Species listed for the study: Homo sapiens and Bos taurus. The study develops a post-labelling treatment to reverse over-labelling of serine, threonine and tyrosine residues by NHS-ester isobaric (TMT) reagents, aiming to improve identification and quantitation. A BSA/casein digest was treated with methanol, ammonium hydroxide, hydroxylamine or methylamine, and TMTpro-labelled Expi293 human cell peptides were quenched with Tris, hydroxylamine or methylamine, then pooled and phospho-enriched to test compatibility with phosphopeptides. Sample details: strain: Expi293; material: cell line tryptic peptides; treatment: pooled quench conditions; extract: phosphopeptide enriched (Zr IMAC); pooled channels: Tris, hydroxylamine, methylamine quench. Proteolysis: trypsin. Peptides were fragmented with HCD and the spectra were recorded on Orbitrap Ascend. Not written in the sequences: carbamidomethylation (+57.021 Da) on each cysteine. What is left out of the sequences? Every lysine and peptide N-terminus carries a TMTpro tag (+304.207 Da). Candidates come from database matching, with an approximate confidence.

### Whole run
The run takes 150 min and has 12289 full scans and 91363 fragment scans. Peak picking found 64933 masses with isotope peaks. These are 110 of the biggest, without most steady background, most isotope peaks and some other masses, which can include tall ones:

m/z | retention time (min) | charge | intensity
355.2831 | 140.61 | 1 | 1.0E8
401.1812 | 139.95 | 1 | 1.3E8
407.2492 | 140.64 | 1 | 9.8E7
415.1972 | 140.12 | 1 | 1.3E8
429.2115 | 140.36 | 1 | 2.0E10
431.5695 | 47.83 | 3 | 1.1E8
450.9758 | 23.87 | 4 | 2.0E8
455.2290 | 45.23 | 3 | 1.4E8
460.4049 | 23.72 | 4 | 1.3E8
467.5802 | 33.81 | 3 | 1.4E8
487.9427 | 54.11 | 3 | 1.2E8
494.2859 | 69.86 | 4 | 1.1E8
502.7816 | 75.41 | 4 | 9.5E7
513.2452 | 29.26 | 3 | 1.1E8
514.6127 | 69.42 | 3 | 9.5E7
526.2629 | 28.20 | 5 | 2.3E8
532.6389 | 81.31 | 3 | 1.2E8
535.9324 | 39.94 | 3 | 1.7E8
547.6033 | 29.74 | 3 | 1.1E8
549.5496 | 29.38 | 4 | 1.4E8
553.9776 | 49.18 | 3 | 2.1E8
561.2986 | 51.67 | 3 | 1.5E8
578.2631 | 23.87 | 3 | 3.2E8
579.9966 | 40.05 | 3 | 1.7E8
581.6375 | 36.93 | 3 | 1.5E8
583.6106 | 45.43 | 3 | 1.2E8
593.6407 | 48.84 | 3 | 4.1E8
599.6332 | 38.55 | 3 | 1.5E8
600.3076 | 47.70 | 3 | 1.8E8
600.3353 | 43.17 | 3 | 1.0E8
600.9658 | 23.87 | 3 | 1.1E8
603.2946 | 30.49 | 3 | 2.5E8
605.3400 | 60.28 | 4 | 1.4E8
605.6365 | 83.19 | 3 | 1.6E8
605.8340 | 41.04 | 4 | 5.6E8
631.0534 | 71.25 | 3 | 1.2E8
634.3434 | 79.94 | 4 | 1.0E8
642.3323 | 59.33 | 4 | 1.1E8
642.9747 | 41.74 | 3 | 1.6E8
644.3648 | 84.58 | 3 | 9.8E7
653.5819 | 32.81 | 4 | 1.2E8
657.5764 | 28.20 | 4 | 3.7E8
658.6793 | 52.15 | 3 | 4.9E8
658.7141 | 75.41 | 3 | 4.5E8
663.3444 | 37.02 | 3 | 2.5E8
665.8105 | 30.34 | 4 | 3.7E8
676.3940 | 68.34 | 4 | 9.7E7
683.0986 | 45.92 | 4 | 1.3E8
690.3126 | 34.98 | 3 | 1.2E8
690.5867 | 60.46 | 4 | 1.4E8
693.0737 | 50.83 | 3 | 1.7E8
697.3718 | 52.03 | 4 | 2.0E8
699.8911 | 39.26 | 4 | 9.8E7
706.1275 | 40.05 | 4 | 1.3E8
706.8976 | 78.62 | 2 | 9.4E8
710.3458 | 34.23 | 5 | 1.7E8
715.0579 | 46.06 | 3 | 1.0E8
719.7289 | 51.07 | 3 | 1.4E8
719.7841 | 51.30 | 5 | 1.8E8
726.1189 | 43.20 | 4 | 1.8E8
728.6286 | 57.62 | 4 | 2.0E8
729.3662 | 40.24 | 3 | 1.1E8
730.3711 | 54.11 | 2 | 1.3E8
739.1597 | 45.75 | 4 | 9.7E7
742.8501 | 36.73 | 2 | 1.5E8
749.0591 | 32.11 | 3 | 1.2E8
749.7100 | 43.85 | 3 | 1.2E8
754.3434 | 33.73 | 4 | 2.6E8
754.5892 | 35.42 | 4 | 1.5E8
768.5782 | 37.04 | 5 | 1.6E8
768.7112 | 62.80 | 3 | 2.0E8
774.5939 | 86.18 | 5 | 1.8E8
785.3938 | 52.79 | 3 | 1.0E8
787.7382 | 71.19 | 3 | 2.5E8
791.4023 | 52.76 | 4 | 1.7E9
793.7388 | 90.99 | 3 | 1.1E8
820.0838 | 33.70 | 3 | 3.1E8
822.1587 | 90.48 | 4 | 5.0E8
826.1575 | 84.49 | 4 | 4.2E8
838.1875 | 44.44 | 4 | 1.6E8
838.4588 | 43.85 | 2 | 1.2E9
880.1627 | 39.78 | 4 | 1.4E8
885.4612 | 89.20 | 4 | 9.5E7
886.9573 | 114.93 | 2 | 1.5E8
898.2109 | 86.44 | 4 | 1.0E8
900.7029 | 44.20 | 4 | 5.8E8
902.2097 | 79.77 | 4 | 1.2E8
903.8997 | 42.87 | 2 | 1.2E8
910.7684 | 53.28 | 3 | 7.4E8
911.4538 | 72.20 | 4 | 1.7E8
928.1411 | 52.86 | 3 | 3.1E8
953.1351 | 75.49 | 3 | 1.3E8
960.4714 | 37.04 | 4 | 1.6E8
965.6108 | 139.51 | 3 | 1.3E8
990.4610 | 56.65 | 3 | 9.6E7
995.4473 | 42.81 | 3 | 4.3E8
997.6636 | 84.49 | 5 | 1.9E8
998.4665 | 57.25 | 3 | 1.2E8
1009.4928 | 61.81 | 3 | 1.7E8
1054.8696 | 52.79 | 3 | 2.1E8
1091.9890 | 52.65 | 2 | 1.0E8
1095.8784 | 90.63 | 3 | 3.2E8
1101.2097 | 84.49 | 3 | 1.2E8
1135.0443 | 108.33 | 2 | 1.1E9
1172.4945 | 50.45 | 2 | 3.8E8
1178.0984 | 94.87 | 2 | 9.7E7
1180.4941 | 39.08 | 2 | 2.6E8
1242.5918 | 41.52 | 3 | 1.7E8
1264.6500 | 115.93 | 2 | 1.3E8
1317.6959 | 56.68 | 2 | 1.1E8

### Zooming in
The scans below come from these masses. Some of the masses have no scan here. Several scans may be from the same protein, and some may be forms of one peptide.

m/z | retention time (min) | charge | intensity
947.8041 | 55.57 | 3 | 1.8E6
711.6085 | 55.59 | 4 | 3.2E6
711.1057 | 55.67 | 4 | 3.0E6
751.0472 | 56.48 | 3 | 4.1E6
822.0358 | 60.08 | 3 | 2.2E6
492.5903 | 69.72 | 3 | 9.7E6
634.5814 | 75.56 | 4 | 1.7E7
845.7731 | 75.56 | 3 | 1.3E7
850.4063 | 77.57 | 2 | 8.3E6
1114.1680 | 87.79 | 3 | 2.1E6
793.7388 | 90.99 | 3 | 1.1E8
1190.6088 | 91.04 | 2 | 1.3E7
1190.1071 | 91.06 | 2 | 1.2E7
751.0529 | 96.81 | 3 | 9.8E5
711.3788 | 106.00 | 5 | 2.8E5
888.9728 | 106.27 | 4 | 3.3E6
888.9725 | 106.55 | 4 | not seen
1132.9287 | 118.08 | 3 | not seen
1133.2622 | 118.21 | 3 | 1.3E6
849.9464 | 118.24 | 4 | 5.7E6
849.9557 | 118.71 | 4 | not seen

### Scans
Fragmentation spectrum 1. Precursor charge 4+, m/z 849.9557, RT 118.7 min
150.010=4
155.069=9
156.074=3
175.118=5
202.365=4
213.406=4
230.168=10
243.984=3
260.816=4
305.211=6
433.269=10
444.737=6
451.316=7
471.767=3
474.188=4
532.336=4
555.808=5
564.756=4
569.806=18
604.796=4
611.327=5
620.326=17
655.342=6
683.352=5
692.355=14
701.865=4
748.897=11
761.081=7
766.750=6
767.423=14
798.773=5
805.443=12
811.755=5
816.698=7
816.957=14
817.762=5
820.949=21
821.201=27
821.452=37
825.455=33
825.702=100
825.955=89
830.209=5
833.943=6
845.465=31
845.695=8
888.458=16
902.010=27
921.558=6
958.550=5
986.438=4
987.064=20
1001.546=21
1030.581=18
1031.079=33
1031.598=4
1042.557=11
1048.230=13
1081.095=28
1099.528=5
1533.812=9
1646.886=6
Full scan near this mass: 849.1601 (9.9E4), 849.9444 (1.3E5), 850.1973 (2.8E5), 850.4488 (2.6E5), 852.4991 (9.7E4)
Top hit: QVS(ph)ASELHTSGILGPETLRDLAQGTK [80%]; or QVSAS(ph)ELHTSGILGPETLRDLAQGTK [20%]
The fragments leave the site open.
Source protein: Epiplakin (EPPK1, P58107)
Fragment matches under the best match: 451.32 -> y1, 921.56 -> y6, 816.96 -> y12 2+, 845.47 -> y13 2+, 902.01 -> y14 2+, 958.55 -> y15 2+, 987.06 -> y16 2+, 1030.58 -> y17 2+, 1081.10 -> y18 2+, 766.75 -> y19 3+, 433.27 -> b1, 532.34 -> b2, 986.44 -> b6, 1099.53 -> b7, 888.46 -> b6-H3PO4, 1001.55 -> b7-H3PO4, 569.81 -> b8-H3PO4 2+, 620.33 -> b9-H3PO4 2+, 692.36 -> b11-H3PO4 2+, 748.90 -> b12-H3PO4 2+, 805.44 -> b13-H3PO4 2+, 833.94 -> b14-H3PO4 2+, 825.46 -> parent-H3PO4 4+, 845.70 -> parent-NH3 4+, 305.21 -> tag ion, 825.70 -> parent-H3PO4 4+ isotope, 825.96 -> parent-H3PO4 4+ 2nd isotope, 1031.08 -> y17 2+ isotope

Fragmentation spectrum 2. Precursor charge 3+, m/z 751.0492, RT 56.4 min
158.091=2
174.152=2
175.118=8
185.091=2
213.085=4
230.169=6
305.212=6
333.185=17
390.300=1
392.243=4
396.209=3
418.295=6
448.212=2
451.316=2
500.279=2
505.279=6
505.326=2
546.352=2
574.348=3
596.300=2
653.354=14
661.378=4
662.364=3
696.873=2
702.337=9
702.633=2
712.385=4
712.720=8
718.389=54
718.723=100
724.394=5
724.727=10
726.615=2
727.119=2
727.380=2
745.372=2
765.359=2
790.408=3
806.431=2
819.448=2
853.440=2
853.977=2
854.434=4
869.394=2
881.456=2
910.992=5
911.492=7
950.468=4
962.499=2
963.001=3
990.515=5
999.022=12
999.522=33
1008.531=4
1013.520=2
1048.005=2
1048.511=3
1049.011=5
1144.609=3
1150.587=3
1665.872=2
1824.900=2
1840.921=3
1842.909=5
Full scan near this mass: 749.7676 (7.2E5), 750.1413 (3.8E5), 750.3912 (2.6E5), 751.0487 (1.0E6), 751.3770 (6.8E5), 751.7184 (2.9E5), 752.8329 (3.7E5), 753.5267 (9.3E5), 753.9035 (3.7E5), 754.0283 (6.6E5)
Top hit: SIS(ph)TSGPLDKEDTGR [90%]; or SISTS(ph)GPLDKEDTGR [5%]
The fragments leave the site open.
Source protein: C-myc promoter-binding protein (DENND4A, Q7Z401)
Fragment matches under the best match: 175.12 -> y1, 333.19 -> y3, 448.21 -> y4, 505.28 -> y6 2+, 790.41 -> y12 2+, 392.24 -> b1, 505.33 -> b2, 158.09 -> y1-NH3, 881.46 -> y14-H3PO4 2+, 574.35 -> b3-H3PO4, 819.45 -> b6-H3PO4, 1144.61 -> b9-H3PO4, 910.99 -> b12-H3PO4 2+, 718.39 -> parent-H3PO4 3+, 745.37 -> parent-NH3 3+, 305.21 -> tag ion, 718.72 -> parent-H3PO4 3+ isotope, 911.49 -> b12-H3PO4 2+ isotope

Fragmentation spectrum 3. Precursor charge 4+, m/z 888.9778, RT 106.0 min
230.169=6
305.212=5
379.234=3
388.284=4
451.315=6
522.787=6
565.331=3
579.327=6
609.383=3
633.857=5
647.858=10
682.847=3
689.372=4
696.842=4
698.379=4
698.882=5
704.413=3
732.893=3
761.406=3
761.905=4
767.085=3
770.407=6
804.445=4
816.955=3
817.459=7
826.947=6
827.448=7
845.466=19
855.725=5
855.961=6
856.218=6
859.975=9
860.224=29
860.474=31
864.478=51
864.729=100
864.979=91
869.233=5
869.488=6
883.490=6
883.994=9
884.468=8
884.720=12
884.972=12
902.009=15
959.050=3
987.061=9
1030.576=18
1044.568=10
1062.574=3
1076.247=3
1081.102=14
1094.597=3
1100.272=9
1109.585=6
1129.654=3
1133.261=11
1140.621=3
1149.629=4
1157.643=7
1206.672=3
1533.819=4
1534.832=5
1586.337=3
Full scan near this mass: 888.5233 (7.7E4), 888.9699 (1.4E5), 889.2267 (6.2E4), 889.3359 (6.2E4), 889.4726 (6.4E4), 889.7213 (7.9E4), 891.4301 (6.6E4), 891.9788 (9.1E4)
Top hit: RQVS(ph)ASELHTSGILGPETLRDLAQGTK [75%]; or RQVSAS(ph)ELHTSGILGPETLRDLAQGTK [15%]
The fragments leave the site open.
Source protein: Epiplakin (EPPK1, P58107)
Fragment matches under the best match: 451.32 -> y1, 609.38 -> y3, 816.96 -> y12 2+, 845.47 -> y13 2+, 902.01 -> y14 2+, 987.06 -> y16 2+, 1030.58 -> y17 2+, 1081.10 -> y18 2+, 1149.63 -> y19 2+, 804.45 -> y20 3+, 696.84 -> b9 2+, 1140.62 -> y19-H2O 2+, 379.23 -> b4-H3PO4 2+, 1044.57 -> b7-H3PO4, 522.79 -> b7-H3PO4 2+, 1157.64 -> b8-H3PO4, 579.33 -> b8-H3PO4 2+, 647.86 -> b9-H3PO4 2+, 698.38 -> b10-H3PO4 2+, 770.41 -> b12-H3PO4 2+, 826.95 -> b13-H3PO4 2+, 883.49 -> b14-H3PO4 2+, 864.48 -> parent-H3PO4 4+, 884.47 -> parent-H2O 4+, 884.72 -> parent-NH3 4+, 305.21 -> tag ion, 698.88 -> b10-H3PO4 2+ isotope, 827.45 -> b13-H3PO4 2+ isotope, 864.73 -> parent-H3PO4 4+ isotope, 864.98 -> parent-H3PO4 4+ 2nd isotope, 883.99 -> b14-H3PO4 2+ isotope, 884.97 -> parent-NH3 4+ isotope

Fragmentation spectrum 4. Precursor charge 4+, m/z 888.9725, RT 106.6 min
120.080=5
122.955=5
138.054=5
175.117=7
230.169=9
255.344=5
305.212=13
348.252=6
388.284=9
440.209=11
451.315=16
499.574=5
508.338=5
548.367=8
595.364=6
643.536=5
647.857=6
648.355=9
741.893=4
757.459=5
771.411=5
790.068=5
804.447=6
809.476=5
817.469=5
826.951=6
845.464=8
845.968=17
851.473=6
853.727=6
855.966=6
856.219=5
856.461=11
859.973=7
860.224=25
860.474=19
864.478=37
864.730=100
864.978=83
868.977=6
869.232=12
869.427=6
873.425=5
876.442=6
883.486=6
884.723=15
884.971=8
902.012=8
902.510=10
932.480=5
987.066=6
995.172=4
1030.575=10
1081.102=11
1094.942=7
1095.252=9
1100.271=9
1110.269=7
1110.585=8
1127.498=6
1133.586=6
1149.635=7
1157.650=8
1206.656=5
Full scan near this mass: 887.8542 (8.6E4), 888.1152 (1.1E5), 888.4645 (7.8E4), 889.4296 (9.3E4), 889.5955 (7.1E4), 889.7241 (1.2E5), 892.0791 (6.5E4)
Top hit: RQVS(ph)ASELHTSGILGPETLRDLAQGTK [50%]; or RQVSAS(ph)ELHTSGILGPETLRDLAQGTK [40%]
The fragments leave the site open.
Source protein: Epiplakin (EPPK1, P58107)
Fragment matches under the best match: 451.32 -> y1, 845.46 -> y13 2+, 902.01 -> y14 2+, 987.07 -> y16 2+, 1030.58 -> y17 2+, 1081.10 -> y18 2+, 1149.64 -> y19 2+, 804.45 -> y20 3+, 932.48 -> b14 2+, 757.46 -> b4-H3PO4, 1157.65 -> b8-H3PO4, 647.86 -> b9-H3PO4 2+, 741.89 -> b11-H3PO4 2+, 826.95 -> b13-H3PO4 2+, 883.49 -> b14-H3PO4 2+, 864.48 -> parent-H3PO4 4+, 884.72 -> parent-NH3 4+, 305.21 -> tag ion, 648.36 -> b9-H3PO4 2+ isotope, 864.73 -> parent-H3PO4 4+ isotope, 864.98 -> parent-H3PO4 4+ 2nd isotope, 884.97 -> parent-NH3 4+ isotope, 902.51 -> y14 2+ isotope

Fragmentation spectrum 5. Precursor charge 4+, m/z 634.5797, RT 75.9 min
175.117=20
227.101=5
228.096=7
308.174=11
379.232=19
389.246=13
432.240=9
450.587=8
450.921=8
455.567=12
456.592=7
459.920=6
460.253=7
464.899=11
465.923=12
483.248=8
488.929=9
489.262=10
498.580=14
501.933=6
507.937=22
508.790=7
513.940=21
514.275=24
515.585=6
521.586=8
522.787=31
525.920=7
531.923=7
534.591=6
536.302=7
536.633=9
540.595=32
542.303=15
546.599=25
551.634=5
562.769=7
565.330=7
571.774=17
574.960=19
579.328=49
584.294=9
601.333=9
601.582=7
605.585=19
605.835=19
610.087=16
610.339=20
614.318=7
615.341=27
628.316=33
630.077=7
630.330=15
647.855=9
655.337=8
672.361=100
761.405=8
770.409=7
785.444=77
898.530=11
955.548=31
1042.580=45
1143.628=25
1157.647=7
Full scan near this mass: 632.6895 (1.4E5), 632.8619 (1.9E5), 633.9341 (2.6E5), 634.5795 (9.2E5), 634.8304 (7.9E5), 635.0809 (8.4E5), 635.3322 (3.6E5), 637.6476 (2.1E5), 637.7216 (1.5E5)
Top hit: RQVS(ph)ASELHTSGILGPETLR [95%]
Source protein: Epiplakin (EPPK1, P58107)
Fragment matches: 175.12 -> y1, 389.25 -> y3, 615.34 -> y5, 308.17 -> y5 2+, 672.36 -> y6, 785.44 -> y7, 898.53 -> y8, 955.55 -> y9, 1042.58 -> y10, 1143.63 -> y11, 571.77 -> b7 2+, 628.32 -> b8 2+, 464.90 -> b9 3+, 498.58 -> b10 3+, 546.60 -> b12 3+, 584.29 -> b13 3+, 655.34 -> y6-NH3, 379.23 -> b4-H3PO4 2+, 522.79 -> b7-H3PO4 2+, 562.77 -> b7-H2O 2+, 1157.65 -> b8-H3PO4, 579.33 -> b8-H3PO4 2+, 647.86 -> b9-H3PO4 2+, 770.41 -> b12-H3PO4 2+, 610.09 -> parent-H3PO4 4+, 630.08 -> parent-H2O 4+, 630.33 -> parent-NH3 4+, 227.10 -> internal PE, 610.34 -> parent-H3PO4 4+ isotope

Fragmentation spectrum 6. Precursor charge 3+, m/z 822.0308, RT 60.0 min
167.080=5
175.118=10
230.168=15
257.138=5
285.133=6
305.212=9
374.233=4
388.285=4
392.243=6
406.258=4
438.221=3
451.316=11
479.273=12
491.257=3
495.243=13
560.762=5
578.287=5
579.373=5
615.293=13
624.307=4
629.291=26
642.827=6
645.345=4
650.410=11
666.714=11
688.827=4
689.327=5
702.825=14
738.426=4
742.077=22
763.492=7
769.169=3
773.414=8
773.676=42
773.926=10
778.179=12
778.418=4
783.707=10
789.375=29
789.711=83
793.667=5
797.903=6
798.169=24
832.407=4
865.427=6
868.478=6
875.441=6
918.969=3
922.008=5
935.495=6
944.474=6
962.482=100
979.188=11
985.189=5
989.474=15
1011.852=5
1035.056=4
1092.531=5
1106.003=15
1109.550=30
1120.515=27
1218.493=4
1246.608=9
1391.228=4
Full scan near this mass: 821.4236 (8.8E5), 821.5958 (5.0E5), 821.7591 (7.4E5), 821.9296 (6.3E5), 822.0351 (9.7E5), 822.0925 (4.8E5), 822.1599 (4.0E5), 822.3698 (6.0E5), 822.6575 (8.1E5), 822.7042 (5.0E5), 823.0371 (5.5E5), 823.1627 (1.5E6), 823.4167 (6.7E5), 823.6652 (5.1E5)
Top hit: SSPS(ph)TENMHFPSSISSQTR [60%]; or SSPST(ph)ENMHFPSSISSQTR [25%]; or SS(ph)PSTENMHFPSSISSQTR [10%]
The fragments leave the site open.
Source protein: C-myc promoter-binding protein (DENND4A, Q7Z401)
Fragment matches under the best match: 175.12 -> y1, 491.26 -> y4, 578.29 -> y5, 865.43 -> y8, 962.48 -> y9, 1109.55 -> y10, 1246.61 -> y11, 689.33 -> y12 2+, 392.24 -> b1, 479.27 -> b2, 1218.49 -> b8, 944.47 -> y9-H2O, 1092.53 -> y10-NH3, 615.29 -> y11-NH3 2+, 645.35 -> b4-H3PO4, 875.44 -> b6-H3PO4, 989.47 -> b7-H3PO4, 1120.52 -> b8-H3PO4, 629.29 -> b9-H3PO4 2+, 702.83 -> b10-H3PO4 2+, 789.38 -> parent-H3PO4 3+, 257.14 -> internal HF-CO, 285.13 -> internal HF, 305.21 -> tag ion

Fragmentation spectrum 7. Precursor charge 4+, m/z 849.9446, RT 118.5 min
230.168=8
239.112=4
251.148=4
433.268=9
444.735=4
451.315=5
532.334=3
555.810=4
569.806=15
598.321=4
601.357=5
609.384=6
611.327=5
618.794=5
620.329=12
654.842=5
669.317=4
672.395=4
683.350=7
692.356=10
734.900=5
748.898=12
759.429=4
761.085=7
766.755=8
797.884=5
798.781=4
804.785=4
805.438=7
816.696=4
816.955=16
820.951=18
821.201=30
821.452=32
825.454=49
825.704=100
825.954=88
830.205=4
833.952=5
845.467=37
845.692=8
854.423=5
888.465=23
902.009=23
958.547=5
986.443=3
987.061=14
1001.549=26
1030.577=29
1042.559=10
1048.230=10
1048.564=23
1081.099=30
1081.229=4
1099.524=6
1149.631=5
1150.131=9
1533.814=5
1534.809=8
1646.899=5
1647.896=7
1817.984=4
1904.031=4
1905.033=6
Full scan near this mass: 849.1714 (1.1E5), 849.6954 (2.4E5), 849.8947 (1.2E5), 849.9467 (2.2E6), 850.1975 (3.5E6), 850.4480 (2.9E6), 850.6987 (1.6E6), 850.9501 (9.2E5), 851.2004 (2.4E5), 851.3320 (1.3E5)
Top hit: QVS(ph)ASELHTSGILGPETLRDLAQGTK [90%]; or QVSAS(ph)ELHTSGILGPETLRDLAQGTK [10%]
The fragments leave the site open.
Source protein: Epiplakin (EPPK1, P58107)
Fragment matches under the best match: 451.32 -> y1, 609.38 -> y3, 816.96 -> y12 2+, 845.47 -> y13 2+, 902.01 -> y14 2+, 958.55 -> y15 2+, 987.06 -> y16 2+, 1030.58 -> y17 2+, 1081.10 -> y18 2+, 1149.63 -> y19 2+, 766.76 -> y19 3+, 433.27 -> b1, 532.33 -> b2, 986.44 -> b6, 1099.52 -> b7, 618.79 -> b8 2+, 669.32 -> b9 2+, 797.88 -> b12 2+, 854.42 -> b13 2+, 601.36 -> b3-H3PO4, 672.40 -> b4-H3PO4, 759.43 -> b5-H3PO4, 888.47 -> b6-H3PO4, 1001.55 -> b7-H3PO4, 569.81 -> b8-H3PO4 2+, 620.33 -> b9-H3PO4 2+, 692.36 -> b11-H3PO4 2+, 748.90 -> b12-H3PO4 2+, 805.44 -> b13-H3PO4 2+, 833.95 -> b14-H3PO4 2+, 825.45 -> parent-H3PO4 4+, 845.69 -> parent-NH3 4+, 239.11 -> internal HT, 251.15 -> internal LH, 825.70 -> parent-H3PO4 4+ isotope, 825.95 -> parent-H3PO4 4+ 2nd isotope, 1150.13 -> y19 2+ isotope

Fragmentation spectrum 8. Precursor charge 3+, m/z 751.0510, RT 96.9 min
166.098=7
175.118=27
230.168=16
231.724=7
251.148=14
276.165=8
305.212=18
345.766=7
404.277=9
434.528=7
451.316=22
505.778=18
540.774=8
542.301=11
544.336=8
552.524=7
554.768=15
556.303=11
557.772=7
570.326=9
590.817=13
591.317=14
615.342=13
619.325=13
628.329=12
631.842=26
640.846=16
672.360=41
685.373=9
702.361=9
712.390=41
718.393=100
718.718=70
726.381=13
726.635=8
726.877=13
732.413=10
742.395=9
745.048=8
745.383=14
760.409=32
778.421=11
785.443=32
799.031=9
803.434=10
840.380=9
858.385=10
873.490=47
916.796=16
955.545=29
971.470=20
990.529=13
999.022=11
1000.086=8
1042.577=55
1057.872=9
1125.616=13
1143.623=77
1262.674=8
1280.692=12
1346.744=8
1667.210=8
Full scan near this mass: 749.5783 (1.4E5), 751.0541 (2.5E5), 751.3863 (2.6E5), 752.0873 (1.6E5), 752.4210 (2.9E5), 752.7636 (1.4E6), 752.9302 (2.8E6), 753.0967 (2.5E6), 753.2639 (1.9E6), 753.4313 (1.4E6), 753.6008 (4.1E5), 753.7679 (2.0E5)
Against scan 5, this peptide measures about 284.16 Da lighter. Recurring here: that scan's y1, y5, y6, y7, y9, y10 and y11.
Top hit: VS(ph)ASELHTSGILGPETLR [90%]; or VSAS(ph)ELHTSGILGPETLR [5%]
The fragments leave the site open.
Source protein: Epiplakin (EPPK1, P58107)
Fragment matches under the best match: 175.12 -> y1, 615.34 -> y5, 672.36 -> y6, 785.44 -> y7, 955.55 -> y9, 1042.58 -> y10, 1143.62 -> y11, 1280.69 -> y12, 640.85 -> y12 2+, 404.28 -> b1, 858.39 -> b5, 971.47 -> b6, 554.77 -> b7 2+, 1125.62 -> y11-H2O, 1262.67 -> y12-H2O, 631.84 -> y12-H2O 2+, 544.34 -> b3-H3PO4, 760.41 -> b5-H3PO4, 840.38 -> b5-H2O, 873.49 -> b6-H3PO4, 505.78 -> b7-H3PO4 2+, 556.30 -> b8-H3PO4 2+, 628.33 -> b10-H3PO4 2+, 718.39 -> parent-H3PO4 3+, 745.05 -> parent-H2O 3+, 745.38 -> parent-NH3 3+, 251.15 -> internal LH, 305.21 -> tag ion

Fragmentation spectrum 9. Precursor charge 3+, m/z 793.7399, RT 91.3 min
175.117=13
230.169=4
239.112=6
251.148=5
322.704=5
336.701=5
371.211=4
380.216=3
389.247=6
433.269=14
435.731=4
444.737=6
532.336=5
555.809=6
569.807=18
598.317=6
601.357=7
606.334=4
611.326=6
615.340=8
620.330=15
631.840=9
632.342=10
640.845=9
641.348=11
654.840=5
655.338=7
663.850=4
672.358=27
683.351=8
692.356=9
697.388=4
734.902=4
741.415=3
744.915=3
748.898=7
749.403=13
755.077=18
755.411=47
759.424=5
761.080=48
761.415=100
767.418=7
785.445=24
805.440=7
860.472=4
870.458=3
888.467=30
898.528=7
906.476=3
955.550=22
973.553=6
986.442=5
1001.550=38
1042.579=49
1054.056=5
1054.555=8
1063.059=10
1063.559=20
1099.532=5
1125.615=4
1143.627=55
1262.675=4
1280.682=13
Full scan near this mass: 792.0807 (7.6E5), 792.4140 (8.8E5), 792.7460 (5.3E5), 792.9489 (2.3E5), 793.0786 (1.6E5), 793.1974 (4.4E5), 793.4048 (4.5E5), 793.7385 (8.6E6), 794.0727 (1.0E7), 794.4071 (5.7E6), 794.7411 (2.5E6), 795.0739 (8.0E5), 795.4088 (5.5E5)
Relative to scan 8, this peptide measures about 128.07 Da heavier. The peaks in common include that scan's y5, y6, y7, y9, y10, y11, y12 and y12 2+. Shifted by that mass: scan 8's b1 to 532.34 (b2 here), b5 to 986.44 (b6 here), b6 to 1099.53 (b7 here).
Top hit: QVS(ph)ASELHTSGILGPETLR [95%]
Source protein: Epiplakin (EPPK1, P58107)
Fragment matches: 175.12 -> y1, 389.25 -> y3, 615.34 -> y5, 672.36 -> y6, 785.45 -> y7, 898.53 -> y8, 955.55 -> y9, 1042.58 -> y10, 1143.63 -> y11, 1280.68 -> y12, 640.85 -> y12 2+, 697.39 -> y13 2+, 433.27 -> b1, 532.34 -> b2, 986.44 -> b6, 1099.53 -> b7, 598.32 -> y5-NH3, 655.34 -> y6-NH3, 1125.62 -> y11-H2O, 1262.68 -> y12-H2O, 631.84 -> y12-H2O 2+, 601.36 -> b3-H3PO4, 759.42 -> b5-H3PO4, 888.47 -> b6-H3PO4, 1001.55 -> b7-H3PO4, 569.81 -> b8-H3PO4 2+, 620.33 -> b9-H3PO4 2+, 663.85 -> b10-H3PO4 2+, 692.36 -> b11-H3PO4 2+, 748.90 -> b12-H3PO4 2+, 805.44 -> b13-H3PO4 2+, 1054.06 -> b18-H3PO4 2+, 761.08 -> parent-H3PO4 3+, 239.11 -> internal HT, 251.15 -> internal LH, 632.34 -> y12-H2O 2+ isotope, 641.35 -> y12 2+ isotope, 761.42 -> parent-H3PO4 3+ isotope, 1054.56 -> b18-H3PO4 2+ isotope

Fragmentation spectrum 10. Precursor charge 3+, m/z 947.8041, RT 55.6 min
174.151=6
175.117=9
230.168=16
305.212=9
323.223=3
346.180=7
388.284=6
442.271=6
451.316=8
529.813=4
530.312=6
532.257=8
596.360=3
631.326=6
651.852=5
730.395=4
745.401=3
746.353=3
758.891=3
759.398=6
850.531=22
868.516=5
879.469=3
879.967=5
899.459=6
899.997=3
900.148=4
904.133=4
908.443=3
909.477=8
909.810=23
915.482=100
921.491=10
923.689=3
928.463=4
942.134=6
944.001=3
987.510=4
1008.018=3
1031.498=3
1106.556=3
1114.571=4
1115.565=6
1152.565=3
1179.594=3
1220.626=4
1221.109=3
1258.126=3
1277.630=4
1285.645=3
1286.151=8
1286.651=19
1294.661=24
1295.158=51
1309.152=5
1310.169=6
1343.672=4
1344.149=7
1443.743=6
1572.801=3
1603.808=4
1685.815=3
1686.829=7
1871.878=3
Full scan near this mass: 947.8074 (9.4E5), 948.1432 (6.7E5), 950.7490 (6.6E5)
Top hit: HKS(ph)DNETNLQQQVVWGNR [90%]
Source protein: C-myc promoter-binding protein (DENND4A, Q7Z401)
Fragment matches: 175.12 -> y1, 346.18 -> y3, 532.26 -> y4, 631.33 -> y5, 730.40 -> y6, 1114.57 -> y9, 1685.82 -> y14, 442.27 -> b1, 928.46 -> b10 2+, 529.81 -> b4-H3PO4 2+, 758.89 -> b8-H3PO4 2+, 879.47 -> b10-H3PO4 2+, 942.13 -> parent-NH3 3+, 305.21 -> tag ion, 879.97 -> b10-H3PO4 2+ isotope

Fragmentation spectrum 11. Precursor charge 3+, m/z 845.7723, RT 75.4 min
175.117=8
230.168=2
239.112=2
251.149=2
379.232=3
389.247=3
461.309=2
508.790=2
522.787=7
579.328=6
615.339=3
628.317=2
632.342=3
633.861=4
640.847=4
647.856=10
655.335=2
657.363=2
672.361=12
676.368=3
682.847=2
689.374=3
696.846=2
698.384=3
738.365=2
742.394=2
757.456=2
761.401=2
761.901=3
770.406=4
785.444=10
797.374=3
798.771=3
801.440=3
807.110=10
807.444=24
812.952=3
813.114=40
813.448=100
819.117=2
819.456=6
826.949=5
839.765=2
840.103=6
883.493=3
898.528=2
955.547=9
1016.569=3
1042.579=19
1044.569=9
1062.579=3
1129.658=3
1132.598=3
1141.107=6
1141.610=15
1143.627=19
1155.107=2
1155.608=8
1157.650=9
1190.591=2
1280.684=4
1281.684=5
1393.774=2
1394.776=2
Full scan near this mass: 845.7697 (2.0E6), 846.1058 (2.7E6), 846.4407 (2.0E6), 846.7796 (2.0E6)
Same neutral mass as scan 5, at another charge and at about the same time. The peaks in common include scan 5's y3, y5, y6, y7, y8, y9, y10 and y11.
Top hit: RQVS(ph)ASELHTSGILGPETLR [95%]
Source protein: Epiplakin (EPPK1, P58107)
Fragment matches: 175.12 -> y1, 389.25 -> y3, 615.34 -> y5, 672.36 -> y6, 785.44 -> y7, 898.53 -> y8, 955.55 -> y9, 1042.58 -> y10, 1143.63 -> y11, 1280.68 -> y12, 640.85 -> y12 2+, 1393.77 -> y13, 761.90 -> y14 2+, 461.31 -> b1, 628.32 -> b8 2+, 696.85 -> b9 2+, 655.34 -> y6-NH3, 757.46 -> b4-H3PO4, 379.23 -> b4-H3PO4 2+, 1044.57 -> b7-H3PO4, 522.79 -> b7-H3PO4 2+, 1157.65 -> b8-H3PO4, 579.33 -> b8-H3PO4 2+, 647.86 -> b9-H3PO4 2+, 698.38 -> b10-H3PO4 2+, 738.37 -> b10-H2O 2+, 770.41 -> b12-H3PO4 2+, 826.95 -> b13-H3PO4 2+, 883.49 -> b14-H3PO4 2+, 813.11 -> parent-H3PO4 3+, 839.77 -> parent-H2O 3+, 840.10 -> parent-NH3 3+, 239.11 -> internal HT, 251.15 -> internal LH, 813.45 -> parent-H3PO4 3+ isotope, 1281.68 -> y12 isotope, 1394.78 -> y13 isotope

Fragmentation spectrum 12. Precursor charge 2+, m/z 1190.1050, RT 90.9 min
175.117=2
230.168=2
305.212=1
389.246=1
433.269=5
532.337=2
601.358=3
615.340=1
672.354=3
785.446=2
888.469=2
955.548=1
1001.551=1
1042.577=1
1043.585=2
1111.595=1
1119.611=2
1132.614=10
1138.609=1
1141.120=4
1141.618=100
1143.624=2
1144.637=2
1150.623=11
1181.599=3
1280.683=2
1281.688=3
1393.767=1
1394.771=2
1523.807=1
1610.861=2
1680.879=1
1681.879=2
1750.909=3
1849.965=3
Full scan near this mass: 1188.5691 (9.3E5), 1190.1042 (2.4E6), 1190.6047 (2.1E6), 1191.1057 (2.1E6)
The same neutral mass as scan 9, in a different charge state and at about the same time. Recurring here: scan 9's y1, y3, y5, y7, y9, y10, y11 and y12.
Top hit: QVS(ph)ASELHTSGILGPETLR [95%]
Source protein: Epiplakin (EPPK1, P58107)
Fragment matches: 175.12 -> y1, 389.25 -> y3, 615.34 -> y5, 785.45 -> y7, 955.55 -> y9, 1042.58 -> y10, 1143.62 -> y11, 1280.68 -> y12, 1393.77 -> y13, 1680.88 -> y16, 433.27 -> b1, 532.34 -> b2, 601.36 -> b3-H3PO4, 888.47 -> b6-H3PO4, 1001.55 -> b7-H3PO4, 1138.61 -> b8-H3PO4, 1141.12 -> parent-H3PO4 2+, 1181.60 -> parent-NH3 2+, 305.21 -> tag ion, 1043.59 -> y10 isotope, 1144.64 -> y11 isotope, 1281.69 -> y12 isotope

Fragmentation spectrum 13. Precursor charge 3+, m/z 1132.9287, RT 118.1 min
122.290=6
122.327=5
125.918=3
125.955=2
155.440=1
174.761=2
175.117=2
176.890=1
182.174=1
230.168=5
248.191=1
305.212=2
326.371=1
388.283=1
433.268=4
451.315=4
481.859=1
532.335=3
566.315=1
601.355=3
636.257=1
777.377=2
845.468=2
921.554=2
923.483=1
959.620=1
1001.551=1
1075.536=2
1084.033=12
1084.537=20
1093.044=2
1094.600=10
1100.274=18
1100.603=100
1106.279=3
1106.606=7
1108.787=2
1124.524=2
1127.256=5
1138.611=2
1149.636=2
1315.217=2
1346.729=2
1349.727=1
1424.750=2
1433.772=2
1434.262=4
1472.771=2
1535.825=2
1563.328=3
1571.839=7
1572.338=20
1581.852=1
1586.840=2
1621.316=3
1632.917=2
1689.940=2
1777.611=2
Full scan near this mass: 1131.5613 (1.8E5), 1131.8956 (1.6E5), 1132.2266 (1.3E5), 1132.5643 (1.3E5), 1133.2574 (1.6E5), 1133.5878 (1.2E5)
The same neutral mass as scan 7, in a different charge state and at about the same time. The peaks in common include scan 7's b1, b2, y1, y13 2+ and y19 2+.
Top hit: QVS(ph)ASELHTSGILGPETLRDLAQGTK [80%]; or QVSAS(ph)ELHTSGILGPETLRDLAQGTK [5%]
The fragments leave the site open.
Source protein: Epiplakin (EPPK1, P58107)
Fragment matches under the best match: 451.32 -> y1, 921.55 -> y6, 1632.92 -> y12, 1689.94 -> y13, 845.47 -> y13 2+, 1149.64 -> y19 2+, 1349.73 -> y23 2+, 433.27 -> b1, 532.34 -> b2, 1433.77 -> y25-H3PO4 2+, 601.36 -> b3-H3PO4, 1001.55 -> b7-H3PO4, 1138.61 -> b8-H3PO4, 1424.75 -> b25-H3PO4 2+, 1100.27 -> parent-H3PO4 3+, 1127.26 -> parent-NH3 3+, 305.21 -> tag ion, 1434.26 -> y25-H3PO4 2+ isotope

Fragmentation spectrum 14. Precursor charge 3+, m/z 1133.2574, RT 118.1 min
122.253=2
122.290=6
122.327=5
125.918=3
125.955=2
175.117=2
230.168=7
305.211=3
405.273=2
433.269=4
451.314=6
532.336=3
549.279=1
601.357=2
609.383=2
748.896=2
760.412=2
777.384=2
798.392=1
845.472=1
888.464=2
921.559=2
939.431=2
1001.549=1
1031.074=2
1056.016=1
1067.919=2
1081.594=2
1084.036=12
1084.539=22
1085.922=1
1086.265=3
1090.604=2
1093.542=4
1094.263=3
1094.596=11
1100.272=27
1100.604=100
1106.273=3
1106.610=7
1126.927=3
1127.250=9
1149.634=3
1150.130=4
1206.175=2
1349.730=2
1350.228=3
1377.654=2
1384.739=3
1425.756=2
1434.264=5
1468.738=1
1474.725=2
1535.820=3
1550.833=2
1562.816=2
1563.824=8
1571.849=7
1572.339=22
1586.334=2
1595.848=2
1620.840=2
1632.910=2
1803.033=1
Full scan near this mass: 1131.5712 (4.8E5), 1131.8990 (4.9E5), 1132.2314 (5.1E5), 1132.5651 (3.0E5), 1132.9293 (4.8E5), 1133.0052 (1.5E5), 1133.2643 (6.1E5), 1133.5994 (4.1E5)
Top hit: QVS(ph)ASELHTSGILGPETLRDLAQGTK isolated at M+1 [85%]; or QVSAS(ph)ELHTSGILGPETLRDLAQGTK isolated at M+1 [5%]
The fragments leave the site open.
Source protein: Epiplakin (EPPK1, P58107)
Fragment matches under the best match: 451.31 -> y1, 609.38 -> y3, 921.56 -> y6, 1632.91 -> y12, 845.47 -> y13 2+, 1803.03 -> y14, 1149.63 -> y19 2+, 1206.18 -> y20 2+, 1349.73 -> y23 2+, 433.27 -> b1, 532.34 -> b2, 601.36 -> b3-H3PO4, 888.46 -> b6-H3PO4, 1001.55 -> b7-H3PO4, 748.90 -> b12-H3PO4 2+, 405.27 -> a1, 1100.27 -> parent-H3PO4 3+, 1126.93 -> parent-H2O 3+, 1127.25 -> parent-NH3 3+, 305.21 -> tag ion, 1100.60 -> parent-H3PO4 3+ isotope, 1150.13 -> y19 2+ isotope, 1350.23 -> y23 2+ isotope

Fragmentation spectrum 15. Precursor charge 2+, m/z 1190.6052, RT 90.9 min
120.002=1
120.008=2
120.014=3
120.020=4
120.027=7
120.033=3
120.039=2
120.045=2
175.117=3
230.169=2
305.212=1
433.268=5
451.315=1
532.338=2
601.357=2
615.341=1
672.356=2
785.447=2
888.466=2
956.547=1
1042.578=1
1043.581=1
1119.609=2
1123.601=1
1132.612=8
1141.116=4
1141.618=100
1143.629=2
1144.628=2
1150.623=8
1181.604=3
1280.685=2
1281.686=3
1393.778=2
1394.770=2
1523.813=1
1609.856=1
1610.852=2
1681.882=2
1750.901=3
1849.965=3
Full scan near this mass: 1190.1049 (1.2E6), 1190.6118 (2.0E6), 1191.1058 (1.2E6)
Top hit: QVS(ph)ASELHTSGILGPETLR isolated at M+1 [80%]; or QVSAS(ph)ELHTSGILGPETLR isolated at M+1 [15%]
The fragments leave the site open.
Source protein: Epiplakin (EPPK1, P58107)
Fragment matches under the best match: 175.12 -> y1, 615.34 -> y5, 672.36 -> y6, 785.45 -> y7, 1042.58 -> y10, 1143.63 -> y11, 1280.69 -> y12, 1393.78 -> y13, 1609.86 -> y15, 433.27 -> b1, 532.34 -> b2, 601.36 -> b3-H3PO4, 888.47 -> b6-H3PO4, 1141.12 -> parent-H3PO4 2+, 1181.60 -> parent-NH3 2+, 305.21 -> tag ion, 1043.58 -> y10 isotope, 1141.62 -> parent-H3PO4 2+ isotope, 1144.63 -> y11 isotope, 1281.69 -> y12 isotope, 1394.77 -> y13 isotope, 1610.85 -> y15 isotope

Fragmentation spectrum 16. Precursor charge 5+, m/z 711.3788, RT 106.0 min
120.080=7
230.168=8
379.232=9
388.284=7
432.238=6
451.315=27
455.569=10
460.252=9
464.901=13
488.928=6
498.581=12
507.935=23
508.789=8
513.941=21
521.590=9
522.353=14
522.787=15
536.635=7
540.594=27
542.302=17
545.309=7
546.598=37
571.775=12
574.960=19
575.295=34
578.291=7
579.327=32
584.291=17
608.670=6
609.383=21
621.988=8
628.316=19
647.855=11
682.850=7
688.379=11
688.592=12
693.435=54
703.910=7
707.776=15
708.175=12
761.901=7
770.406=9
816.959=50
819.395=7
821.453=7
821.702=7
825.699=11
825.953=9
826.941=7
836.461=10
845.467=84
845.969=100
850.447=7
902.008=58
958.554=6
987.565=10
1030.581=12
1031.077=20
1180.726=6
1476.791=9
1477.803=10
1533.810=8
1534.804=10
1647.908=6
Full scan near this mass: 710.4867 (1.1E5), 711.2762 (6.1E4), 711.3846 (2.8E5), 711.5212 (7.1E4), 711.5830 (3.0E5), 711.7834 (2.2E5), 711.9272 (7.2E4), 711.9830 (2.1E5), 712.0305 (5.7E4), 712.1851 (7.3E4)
Against scan 7, the neutral mass is about 156.11 Da heavier. Recurring here: scan 7's y1, y3, y12 2+, y13 2+, y14 2+, y15 2+ and y17 2+.
Top hit: RQVS(ph)ASELHTSGILGPETLRDLAQGTK [85%]; or something else [15%]
Source protein: Epiplakin (EPPK1, P58107)
Fragment matches: 451.32 -> y1, 609.38 -> y3, 703.91 -> y10 2+, 816.96 -> y12 2+, 845.47 -> y13 2+, 902.01 -> y14 2+, 958.55 -> y15 2+, 1030.58 -> y17 2+, 571.78 -> b7 2+, 628.32 -> b8 2+, 464.90 -> b9 3+, 498.58 -> b10 3+, 819.40 -> b12 2+, 546.60 -> b12 3+, 584.29 -> b13 3+, 621.99 -> b14 3+, 836.46 -> y13-H2O 2+, 379.23 -> b4-H3PO4 2+, 522.79 -> b7-H3PO4 2+, 579.33 -> b8-H3PO4 2+, 647.86 -> b9-H3PO4 2+, 770.41 -> b12-H3PO4 2+, 826.94 -> b13-H3PO4 2+, 707.78 -> parent-H2O 5+, 845.97 -> y13 2+ isotope, 1031.08 -> y17 2+ isotope

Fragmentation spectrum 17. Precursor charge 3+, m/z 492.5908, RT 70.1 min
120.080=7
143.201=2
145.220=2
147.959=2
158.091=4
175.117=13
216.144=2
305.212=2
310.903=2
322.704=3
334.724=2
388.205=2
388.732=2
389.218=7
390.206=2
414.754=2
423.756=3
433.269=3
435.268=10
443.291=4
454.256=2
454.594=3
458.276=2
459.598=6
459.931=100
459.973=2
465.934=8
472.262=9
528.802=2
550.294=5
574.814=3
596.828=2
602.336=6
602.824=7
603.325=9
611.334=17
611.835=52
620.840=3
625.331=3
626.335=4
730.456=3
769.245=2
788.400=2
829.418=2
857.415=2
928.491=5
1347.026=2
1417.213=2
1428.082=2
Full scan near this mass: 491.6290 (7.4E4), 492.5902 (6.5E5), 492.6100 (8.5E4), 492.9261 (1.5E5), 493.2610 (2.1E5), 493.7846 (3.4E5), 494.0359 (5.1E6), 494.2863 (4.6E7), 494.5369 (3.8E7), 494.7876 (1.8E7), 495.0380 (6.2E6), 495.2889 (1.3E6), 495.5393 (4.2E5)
Top hit: QVS(ph)ARDLFR [90%]
Source protein: Epiplakin (EPPK1, P58107)
Fragment matches: 175.12 -> y1, 435.27 -> y3, 550.29 -> y4, 389.22 -> y6 2+, 433.27 -> b1, 158.09 -> y1-NH3, 414.75 -> b5-H3PO4 2+, 472.26 -> b6-H3PO4 2+, 528.80 -> b7-H3PO4 2+, 602.34 -> b8-H3PO4 2+, 459.93 -> parent-H3PO4 3+, 120.08 -> imm. F, 305.21 -> tag ion

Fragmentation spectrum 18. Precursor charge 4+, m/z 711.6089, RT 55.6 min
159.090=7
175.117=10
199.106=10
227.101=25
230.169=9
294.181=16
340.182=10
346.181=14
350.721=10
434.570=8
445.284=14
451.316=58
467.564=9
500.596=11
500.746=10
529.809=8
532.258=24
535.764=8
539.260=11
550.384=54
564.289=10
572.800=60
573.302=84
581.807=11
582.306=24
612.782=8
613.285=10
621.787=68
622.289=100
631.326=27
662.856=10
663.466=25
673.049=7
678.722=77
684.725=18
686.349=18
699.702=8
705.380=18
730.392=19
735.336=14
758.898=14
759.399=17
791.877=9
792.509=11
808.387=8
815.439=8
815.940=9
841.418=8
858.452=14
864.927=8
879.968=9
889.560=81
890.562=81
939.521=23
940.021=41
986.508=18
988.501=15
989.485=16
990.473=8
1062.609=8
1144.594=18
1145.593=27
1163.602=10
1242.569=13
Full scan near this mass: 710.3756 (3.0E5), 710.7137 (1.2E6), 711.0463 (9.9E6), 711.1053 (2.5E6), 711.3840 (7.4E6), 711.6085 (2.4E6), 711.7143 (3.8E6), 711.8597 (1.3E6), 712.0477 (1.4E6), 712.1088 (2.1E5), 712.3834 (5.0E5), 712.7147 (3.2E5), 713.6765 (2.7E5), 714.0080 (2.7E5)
Top hit: HKS(ph)DNETNLQQQVVWGNR isolated at M+2 [75%]; or HKS(ph)DNETN(deam)LQQQVVWGNR isolated at M+1 [5%]; or something else [20%]
The extra dalton could be deamidation or an isotope peak.
Source protein: C-myc promoter-binding protein (DENND4A, Q7Z401), if the peptide is right
Fragment matches under the best match: 175.12 -> y1, 346.18 -> y3, 532.26 -> y4, 631.33 -> y5, 730.39 -> y6, 858.45 -> y7, 986.51 -> y8, 841.42 -> y7-NH3, 529.81 -> b4-H3PO4 2+, 758.90 -> b8-H3PO4 2+, 815.44 -> b9-H3PO4 2+, 159.09 -> imm. W, 759.40 -> b8-H3PO4 2+ isotope, 815.94 -> b9-H3PO4 2+ isotope

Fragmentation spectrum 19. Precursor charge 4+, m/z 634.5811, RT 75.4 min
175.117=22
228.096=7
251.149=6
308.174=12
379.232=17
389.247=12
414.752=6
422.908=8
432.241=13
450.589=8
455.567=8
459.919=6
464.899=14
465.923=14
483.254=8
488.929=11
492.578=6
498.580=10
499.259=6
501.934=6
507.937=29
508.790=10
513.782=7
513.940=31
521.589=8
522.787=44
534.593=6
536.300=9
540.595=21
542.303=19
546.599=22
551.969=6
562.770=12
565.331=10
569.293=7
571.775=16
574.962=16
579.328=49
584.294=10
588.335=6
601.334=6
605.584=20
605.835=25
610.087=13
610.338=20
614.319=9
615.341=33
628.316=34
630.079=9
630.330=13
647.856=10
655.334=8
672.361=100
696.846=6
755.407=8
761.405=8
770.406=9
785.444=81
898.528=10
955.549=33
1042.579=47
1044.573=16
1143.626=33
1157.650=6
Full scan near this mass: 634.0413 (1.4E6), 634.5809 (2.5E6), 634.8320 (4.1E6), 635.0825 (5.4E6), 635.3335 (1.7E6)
The same neutral mass as scan 11, at another charge and at about the same time. The peaks in common include that scan's y3, y5, y6, y7, y8, y9, y10 and y11.
Top hit: RQVS(ph)ASELHTSGILGPETLR [98%]
Source protein: Epiplakin (EPPK1, P58107)
Fragment matches: 175.12 -> y1, 389.25 -> y3, 615.34 -> y5, 308.17 -> y5 2+, 672.36 -> y6, 785.44 -> y7, 898.53 -> y8, 955.55 -> y9, 1042.58 -> y10, 1143.63 -> y11, 571.78 -> b7 2+, 628.32 -> b8 2+, 696.85 -> b9 2+, 464.90 -> b9 3+, 498.58 -> b10 3+, 546.60 -> b12 3+, 584.29 -> b13 3+, 655.33 -> y6-NH3, 379.23 -> b4-H3PO4 2+, 414.75 -> b5-H3PO4 2+, 1044.57 -> b7-H3PO4, 522.79 -> b7-H3PO4 2+, 562.77 -> b7-H2O 2+, 1157.65 -> b8-H3PO4, 579.33 -> b8-H3PO4 2+, 647.86 -> b9-H3PO4 2+, 770.41 -> b12-H3PO4 2+, 610.09 -> parent-H3PO4 4+, 630.08 -> parent-H2O 4+, 630.33 -> parent-NH3 4+, 251.15 -> internal LH, 610.34 -> parent-H3PO4 4+ isotope

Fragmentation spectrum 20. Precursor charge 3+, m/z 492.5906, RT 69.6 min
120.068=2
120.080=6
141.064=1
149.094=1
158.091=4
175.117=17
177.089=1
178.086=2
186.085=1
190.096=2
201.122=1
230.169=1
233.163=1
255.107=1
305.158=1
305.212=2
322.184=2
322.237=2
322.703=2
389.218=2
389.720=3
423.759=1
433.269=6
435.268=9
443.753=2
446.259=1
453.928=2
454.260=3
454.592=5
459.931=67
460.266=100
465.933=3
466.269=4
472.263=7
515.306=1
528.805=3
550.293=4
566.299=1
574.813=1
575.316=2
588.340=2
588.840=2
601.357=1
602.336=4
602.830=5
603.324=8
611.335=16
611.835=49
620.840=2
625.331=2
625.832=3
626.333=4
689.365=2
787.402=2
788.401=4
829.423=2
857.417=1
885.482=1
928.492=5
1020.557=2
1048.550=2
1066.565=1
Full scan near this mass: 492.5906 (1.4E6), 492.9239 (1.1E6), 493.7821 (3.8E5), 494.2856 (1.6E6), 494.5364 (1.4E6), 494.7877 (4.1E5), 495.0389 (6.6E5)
Same precursor as scan 17 and at about the same time. Shared peaks include scan 17's b1, y1, y3, y4 and y6 2+.
Top hit: QVS(ph)ARDLFR [95%]
Source protein: Epiplakin (EPPK1, P58107)
Fragment matches: 175.12 -> y1, 322.18 -> y2, 435.27 -> y3, 550.29 -> y4, 389.22 -> y6 2+, 433.27 -> b1, 158.09 -> y1-NH3, 305.16 -> y2-NH3, 689.37 -> y5-NH3, 515.31 -> b2-NH3, 601.36 -> b3-H3PO4, 472.26 -> b6-H3PO4 2+, 528.81 -> b7-H3PO4 2+, 602.34 -> b8-H3PO4 2+, 459.93 -> parent-H3PO4 3+, 120.08 -> imm. F, 305.21 -> tag ion, 460.27 -> parent-H3PO4 3+ isotope

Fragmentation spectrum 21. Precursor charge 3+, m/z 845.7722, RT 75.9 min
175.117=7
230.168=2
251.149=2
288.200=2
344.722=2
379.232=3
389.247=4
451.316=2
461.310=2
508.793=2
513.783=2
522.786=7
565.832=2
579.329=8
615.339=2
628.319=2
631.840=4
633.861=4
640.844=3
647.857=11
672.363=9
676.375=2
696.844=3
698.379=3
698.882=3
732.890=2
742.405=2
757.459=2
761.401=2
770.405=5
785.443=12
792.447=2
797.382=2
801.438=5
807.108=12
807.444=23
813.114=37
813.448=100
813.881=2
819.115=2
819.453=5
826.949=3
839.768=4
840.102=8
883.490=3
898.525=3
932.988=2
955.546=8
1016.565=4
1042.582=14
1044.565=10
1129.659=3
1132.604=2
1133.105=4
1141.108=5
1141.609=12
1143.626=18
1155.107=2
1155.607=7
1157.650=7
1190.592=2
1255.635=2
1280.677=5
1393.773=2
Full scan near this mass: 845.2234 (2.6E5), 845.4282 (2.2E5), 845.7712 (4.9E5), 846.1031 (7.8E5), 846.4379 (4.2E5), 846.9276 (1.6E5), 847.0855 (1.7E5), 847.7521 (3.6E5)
The same precursor as scan 11 and at about the same time. The peaks in common include that scan's y7, y8, y9, y10, y11, y12, y12 2+ and y13.
Top hit: RQVS(ph)ASELHTSGILGPETLR [95%]
Source protein: Epiplakin (EPPK1, P58107)
Fragment matches: 175.12 -> y1, 288.20 -> y2, 389.25 -> y3, 615.34 -> y5, 672.36 -> y6, 785.44 -> y7, 898.53 -> y8, 955.55 -> y9, 1042.58 -> y10, 1143.63 -> y11, 1280.68 -> y12, 640.84 -> y12 2+, 1393.77 -> y13, 461.31 -> b1, 344.72 -> b3 2+, 1255.64 -> b8, 628.32 -> b8 2+, 696.84 -> b9 2+, 631.84 -> y12-H2O 2+, 757.46 -> b4-H3PO4, 379.23 -> b4-H3PO4 2+, 1044.57 -> b7-H3PO4, 522.79 -> b7-H3PO4 2+, 1157.65 -> b8-H3PO4, 579.33 -> b8-H3PO4 2+, 647.86 -> b9-H3PO4 2+, 698.38 -> b10-H3PO4 2+, 770.41 -> b12-H3PO4 2+, 826.95 -> b13-H3PO4 2+, 883.49 -> b14-H3PO4 2+, 813.11 -> parent-H3PO4 3+, 839.77 -> parent-H2O 3+, 840.10 -> parent-NH3 3+, 251.15 -> internal LH, 698.88 -> b10-H3PO4 2+ isotope, 813.45 -> parent-H3PO4 3+ isotope

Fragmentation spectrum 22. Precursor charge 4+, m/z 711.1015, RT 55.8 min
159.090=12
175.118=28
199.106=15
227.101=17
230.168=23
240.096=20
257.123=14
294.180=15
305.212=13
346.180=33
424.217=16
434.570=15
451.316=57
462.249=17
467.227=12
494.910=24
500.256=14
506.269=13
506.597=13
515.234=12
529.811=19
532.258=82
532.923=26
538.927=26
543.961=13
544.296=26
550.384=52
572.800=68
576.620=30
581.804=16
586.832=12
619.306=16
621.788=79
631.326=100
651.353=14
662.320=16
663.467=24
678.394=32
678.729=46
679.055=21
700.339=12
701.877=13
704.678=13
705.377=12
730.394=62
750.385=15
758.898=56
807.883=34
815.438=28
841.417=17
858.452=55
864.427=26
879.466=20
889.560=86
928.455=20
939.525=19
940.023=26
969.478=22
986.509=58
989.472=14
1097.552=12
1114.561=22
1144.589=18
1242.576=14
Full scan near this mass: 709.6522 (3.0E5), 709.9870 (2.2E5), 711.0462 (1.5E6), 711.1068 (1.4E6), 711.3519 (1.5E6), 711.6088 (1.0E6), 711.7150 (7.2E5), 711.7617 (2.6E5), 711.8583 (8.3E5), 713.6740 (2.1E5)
The same neutral mass as scan 10, at another charge and at about the same time. The peaks in common include that scan's b10 2+, y1, y3, y4, y5, y6 and y9.
Top hit: HKS(ph)DNETNLQQQVVWGNR [99%]
Source protein: C-myc promoter-binding protein (DENND4A, Q7Z401)
Fragment matches: 175.12 -> y1, 346.18 -> y3, 532.26 -> y4, 631.33 -> y5, 730.39 -> y6, 858.45 -> y7, 986.51 -> y8, 1114.56 -> y9, 424.22 -> b5 3+, 700.34 -> b6 2+, 467.23 -> b6 3+, 807.88 -> b8 2+, 538.93 -> b8 3+, 864.43 -> b9 2+, 576.62 -> b9 3+, 928.46 -> b10 2+, 619.31 -> b10 3+, 704.68 -> b12 3+, 515.23 -> y4-NH3, 841.42 -> y7-NH3, 969.48 -> y8-NH3, 529.81 -> b4-H3PO4 2+, 586.83 -> b5-H3PO4 2+, 651.35 -> b6-H3PO4 2+, 701.88 -> b7-H3PO4 2+, 758.90 -> b8-H3PO4 2+, 815.44 -> b9-H3PO4 2+, 879.47 -> b10-H3PO4 2+, 257.12 -> internal QQ, 159.09 -> imm. W, 305.21 -> tag ion

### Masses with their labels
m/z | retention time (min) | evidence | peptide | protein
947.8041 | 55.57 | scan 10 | HKS(ph)DNETNLQQQVVWGNR | DENND4A
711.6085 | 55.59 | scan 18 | HKS(ph)DNETNLQQQVVWGNR isolated at M+2 (uncertain) | DENND4A, if the peptide is right
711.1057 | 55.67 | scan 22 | HKS(ph)DNETNLQQQVVWGNR | DENND4A
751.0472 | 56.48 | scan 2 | SIS(ph)TSGPLDKEDTGR (site uncertain) | DENND4A
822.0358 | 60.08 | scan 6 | SSPS(ph)TENMHFPSSISSQTR (site uncertain) | DENND4A
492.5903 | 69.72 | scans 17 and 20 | QVS(ph)ARDLFR | EPPK1
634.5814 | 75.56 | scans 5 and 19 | RQVS(ph)ASELHTSGILGPETLR | EPPK1
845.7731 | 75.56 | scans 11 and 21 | RQVS(ph)ASELHTSGILGPETLR | EPPK1
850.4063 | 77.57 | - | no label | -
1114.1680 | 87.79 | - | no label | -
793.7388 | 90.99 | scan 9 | QVS(ph)ASELHTSGILGPETLR | EPPK1
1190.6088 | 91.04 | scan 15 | QVS(ph)ASELHTSGILGPETLR isolated at M+1 (site uncertain) | EPPK1
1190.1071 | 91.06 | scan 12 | QVS(ph)ASELHTSGILGPETLR | EPPK1
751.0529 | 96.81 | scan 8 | VS(ph)ASELHTSGILGPETLR (site uncertain) | EPPK1
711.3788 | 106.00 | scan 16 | RQVS(ph)ASELHTSGILGPETLRDLAQGTK | EPPK1
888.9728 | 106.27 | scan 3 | RQVS(ph)ASELHTSGILGPETLRDLAQGTK (site uncertain) | EPPK1
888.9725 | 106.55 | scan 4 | RQVS(ph)ASELHTSGILGPETLRDLAQGTK (site uncertain) | EPPK1
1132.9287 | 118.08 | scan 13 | QVS(ph)ASELHTSGILGPETLRDLAQGTK (site uncertain) | EPPK1
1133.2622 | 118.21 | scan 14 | QVS(ph)ASELHTSGILGPETLRDLAQGTK isolated at M+1 (site uncertain) | EPPK1
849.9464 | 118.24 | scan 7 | QVS(ph)ASELHTSGILGPETLRDLAQGTK (site uncertain) | EPPK1
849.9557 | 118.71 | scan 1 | QVS(ph)ASELHTSGILGPETLRDLAQGTK (site uncertain) | EPPK1

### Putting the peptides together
- Scans 1, 3, 4, 5, 7, 8, 9, 11, 12, 13, 14, 15, 16, 17, 19, 20 and 21: 6 peptides of Epiplakin (EPPK1, P58107). These scans cover residues 1527-1535 and 2715-2741 of its 5088 residues.
- Scans 2, 6, 10 and 22: 3 peptides of C-myc promoter-binding protein (DENND4A, Q7Z401). These scans cover residues 1013-1030, 1508-1526 and 1587-1601 of its 1863 residues. Scan 18 may belong here too.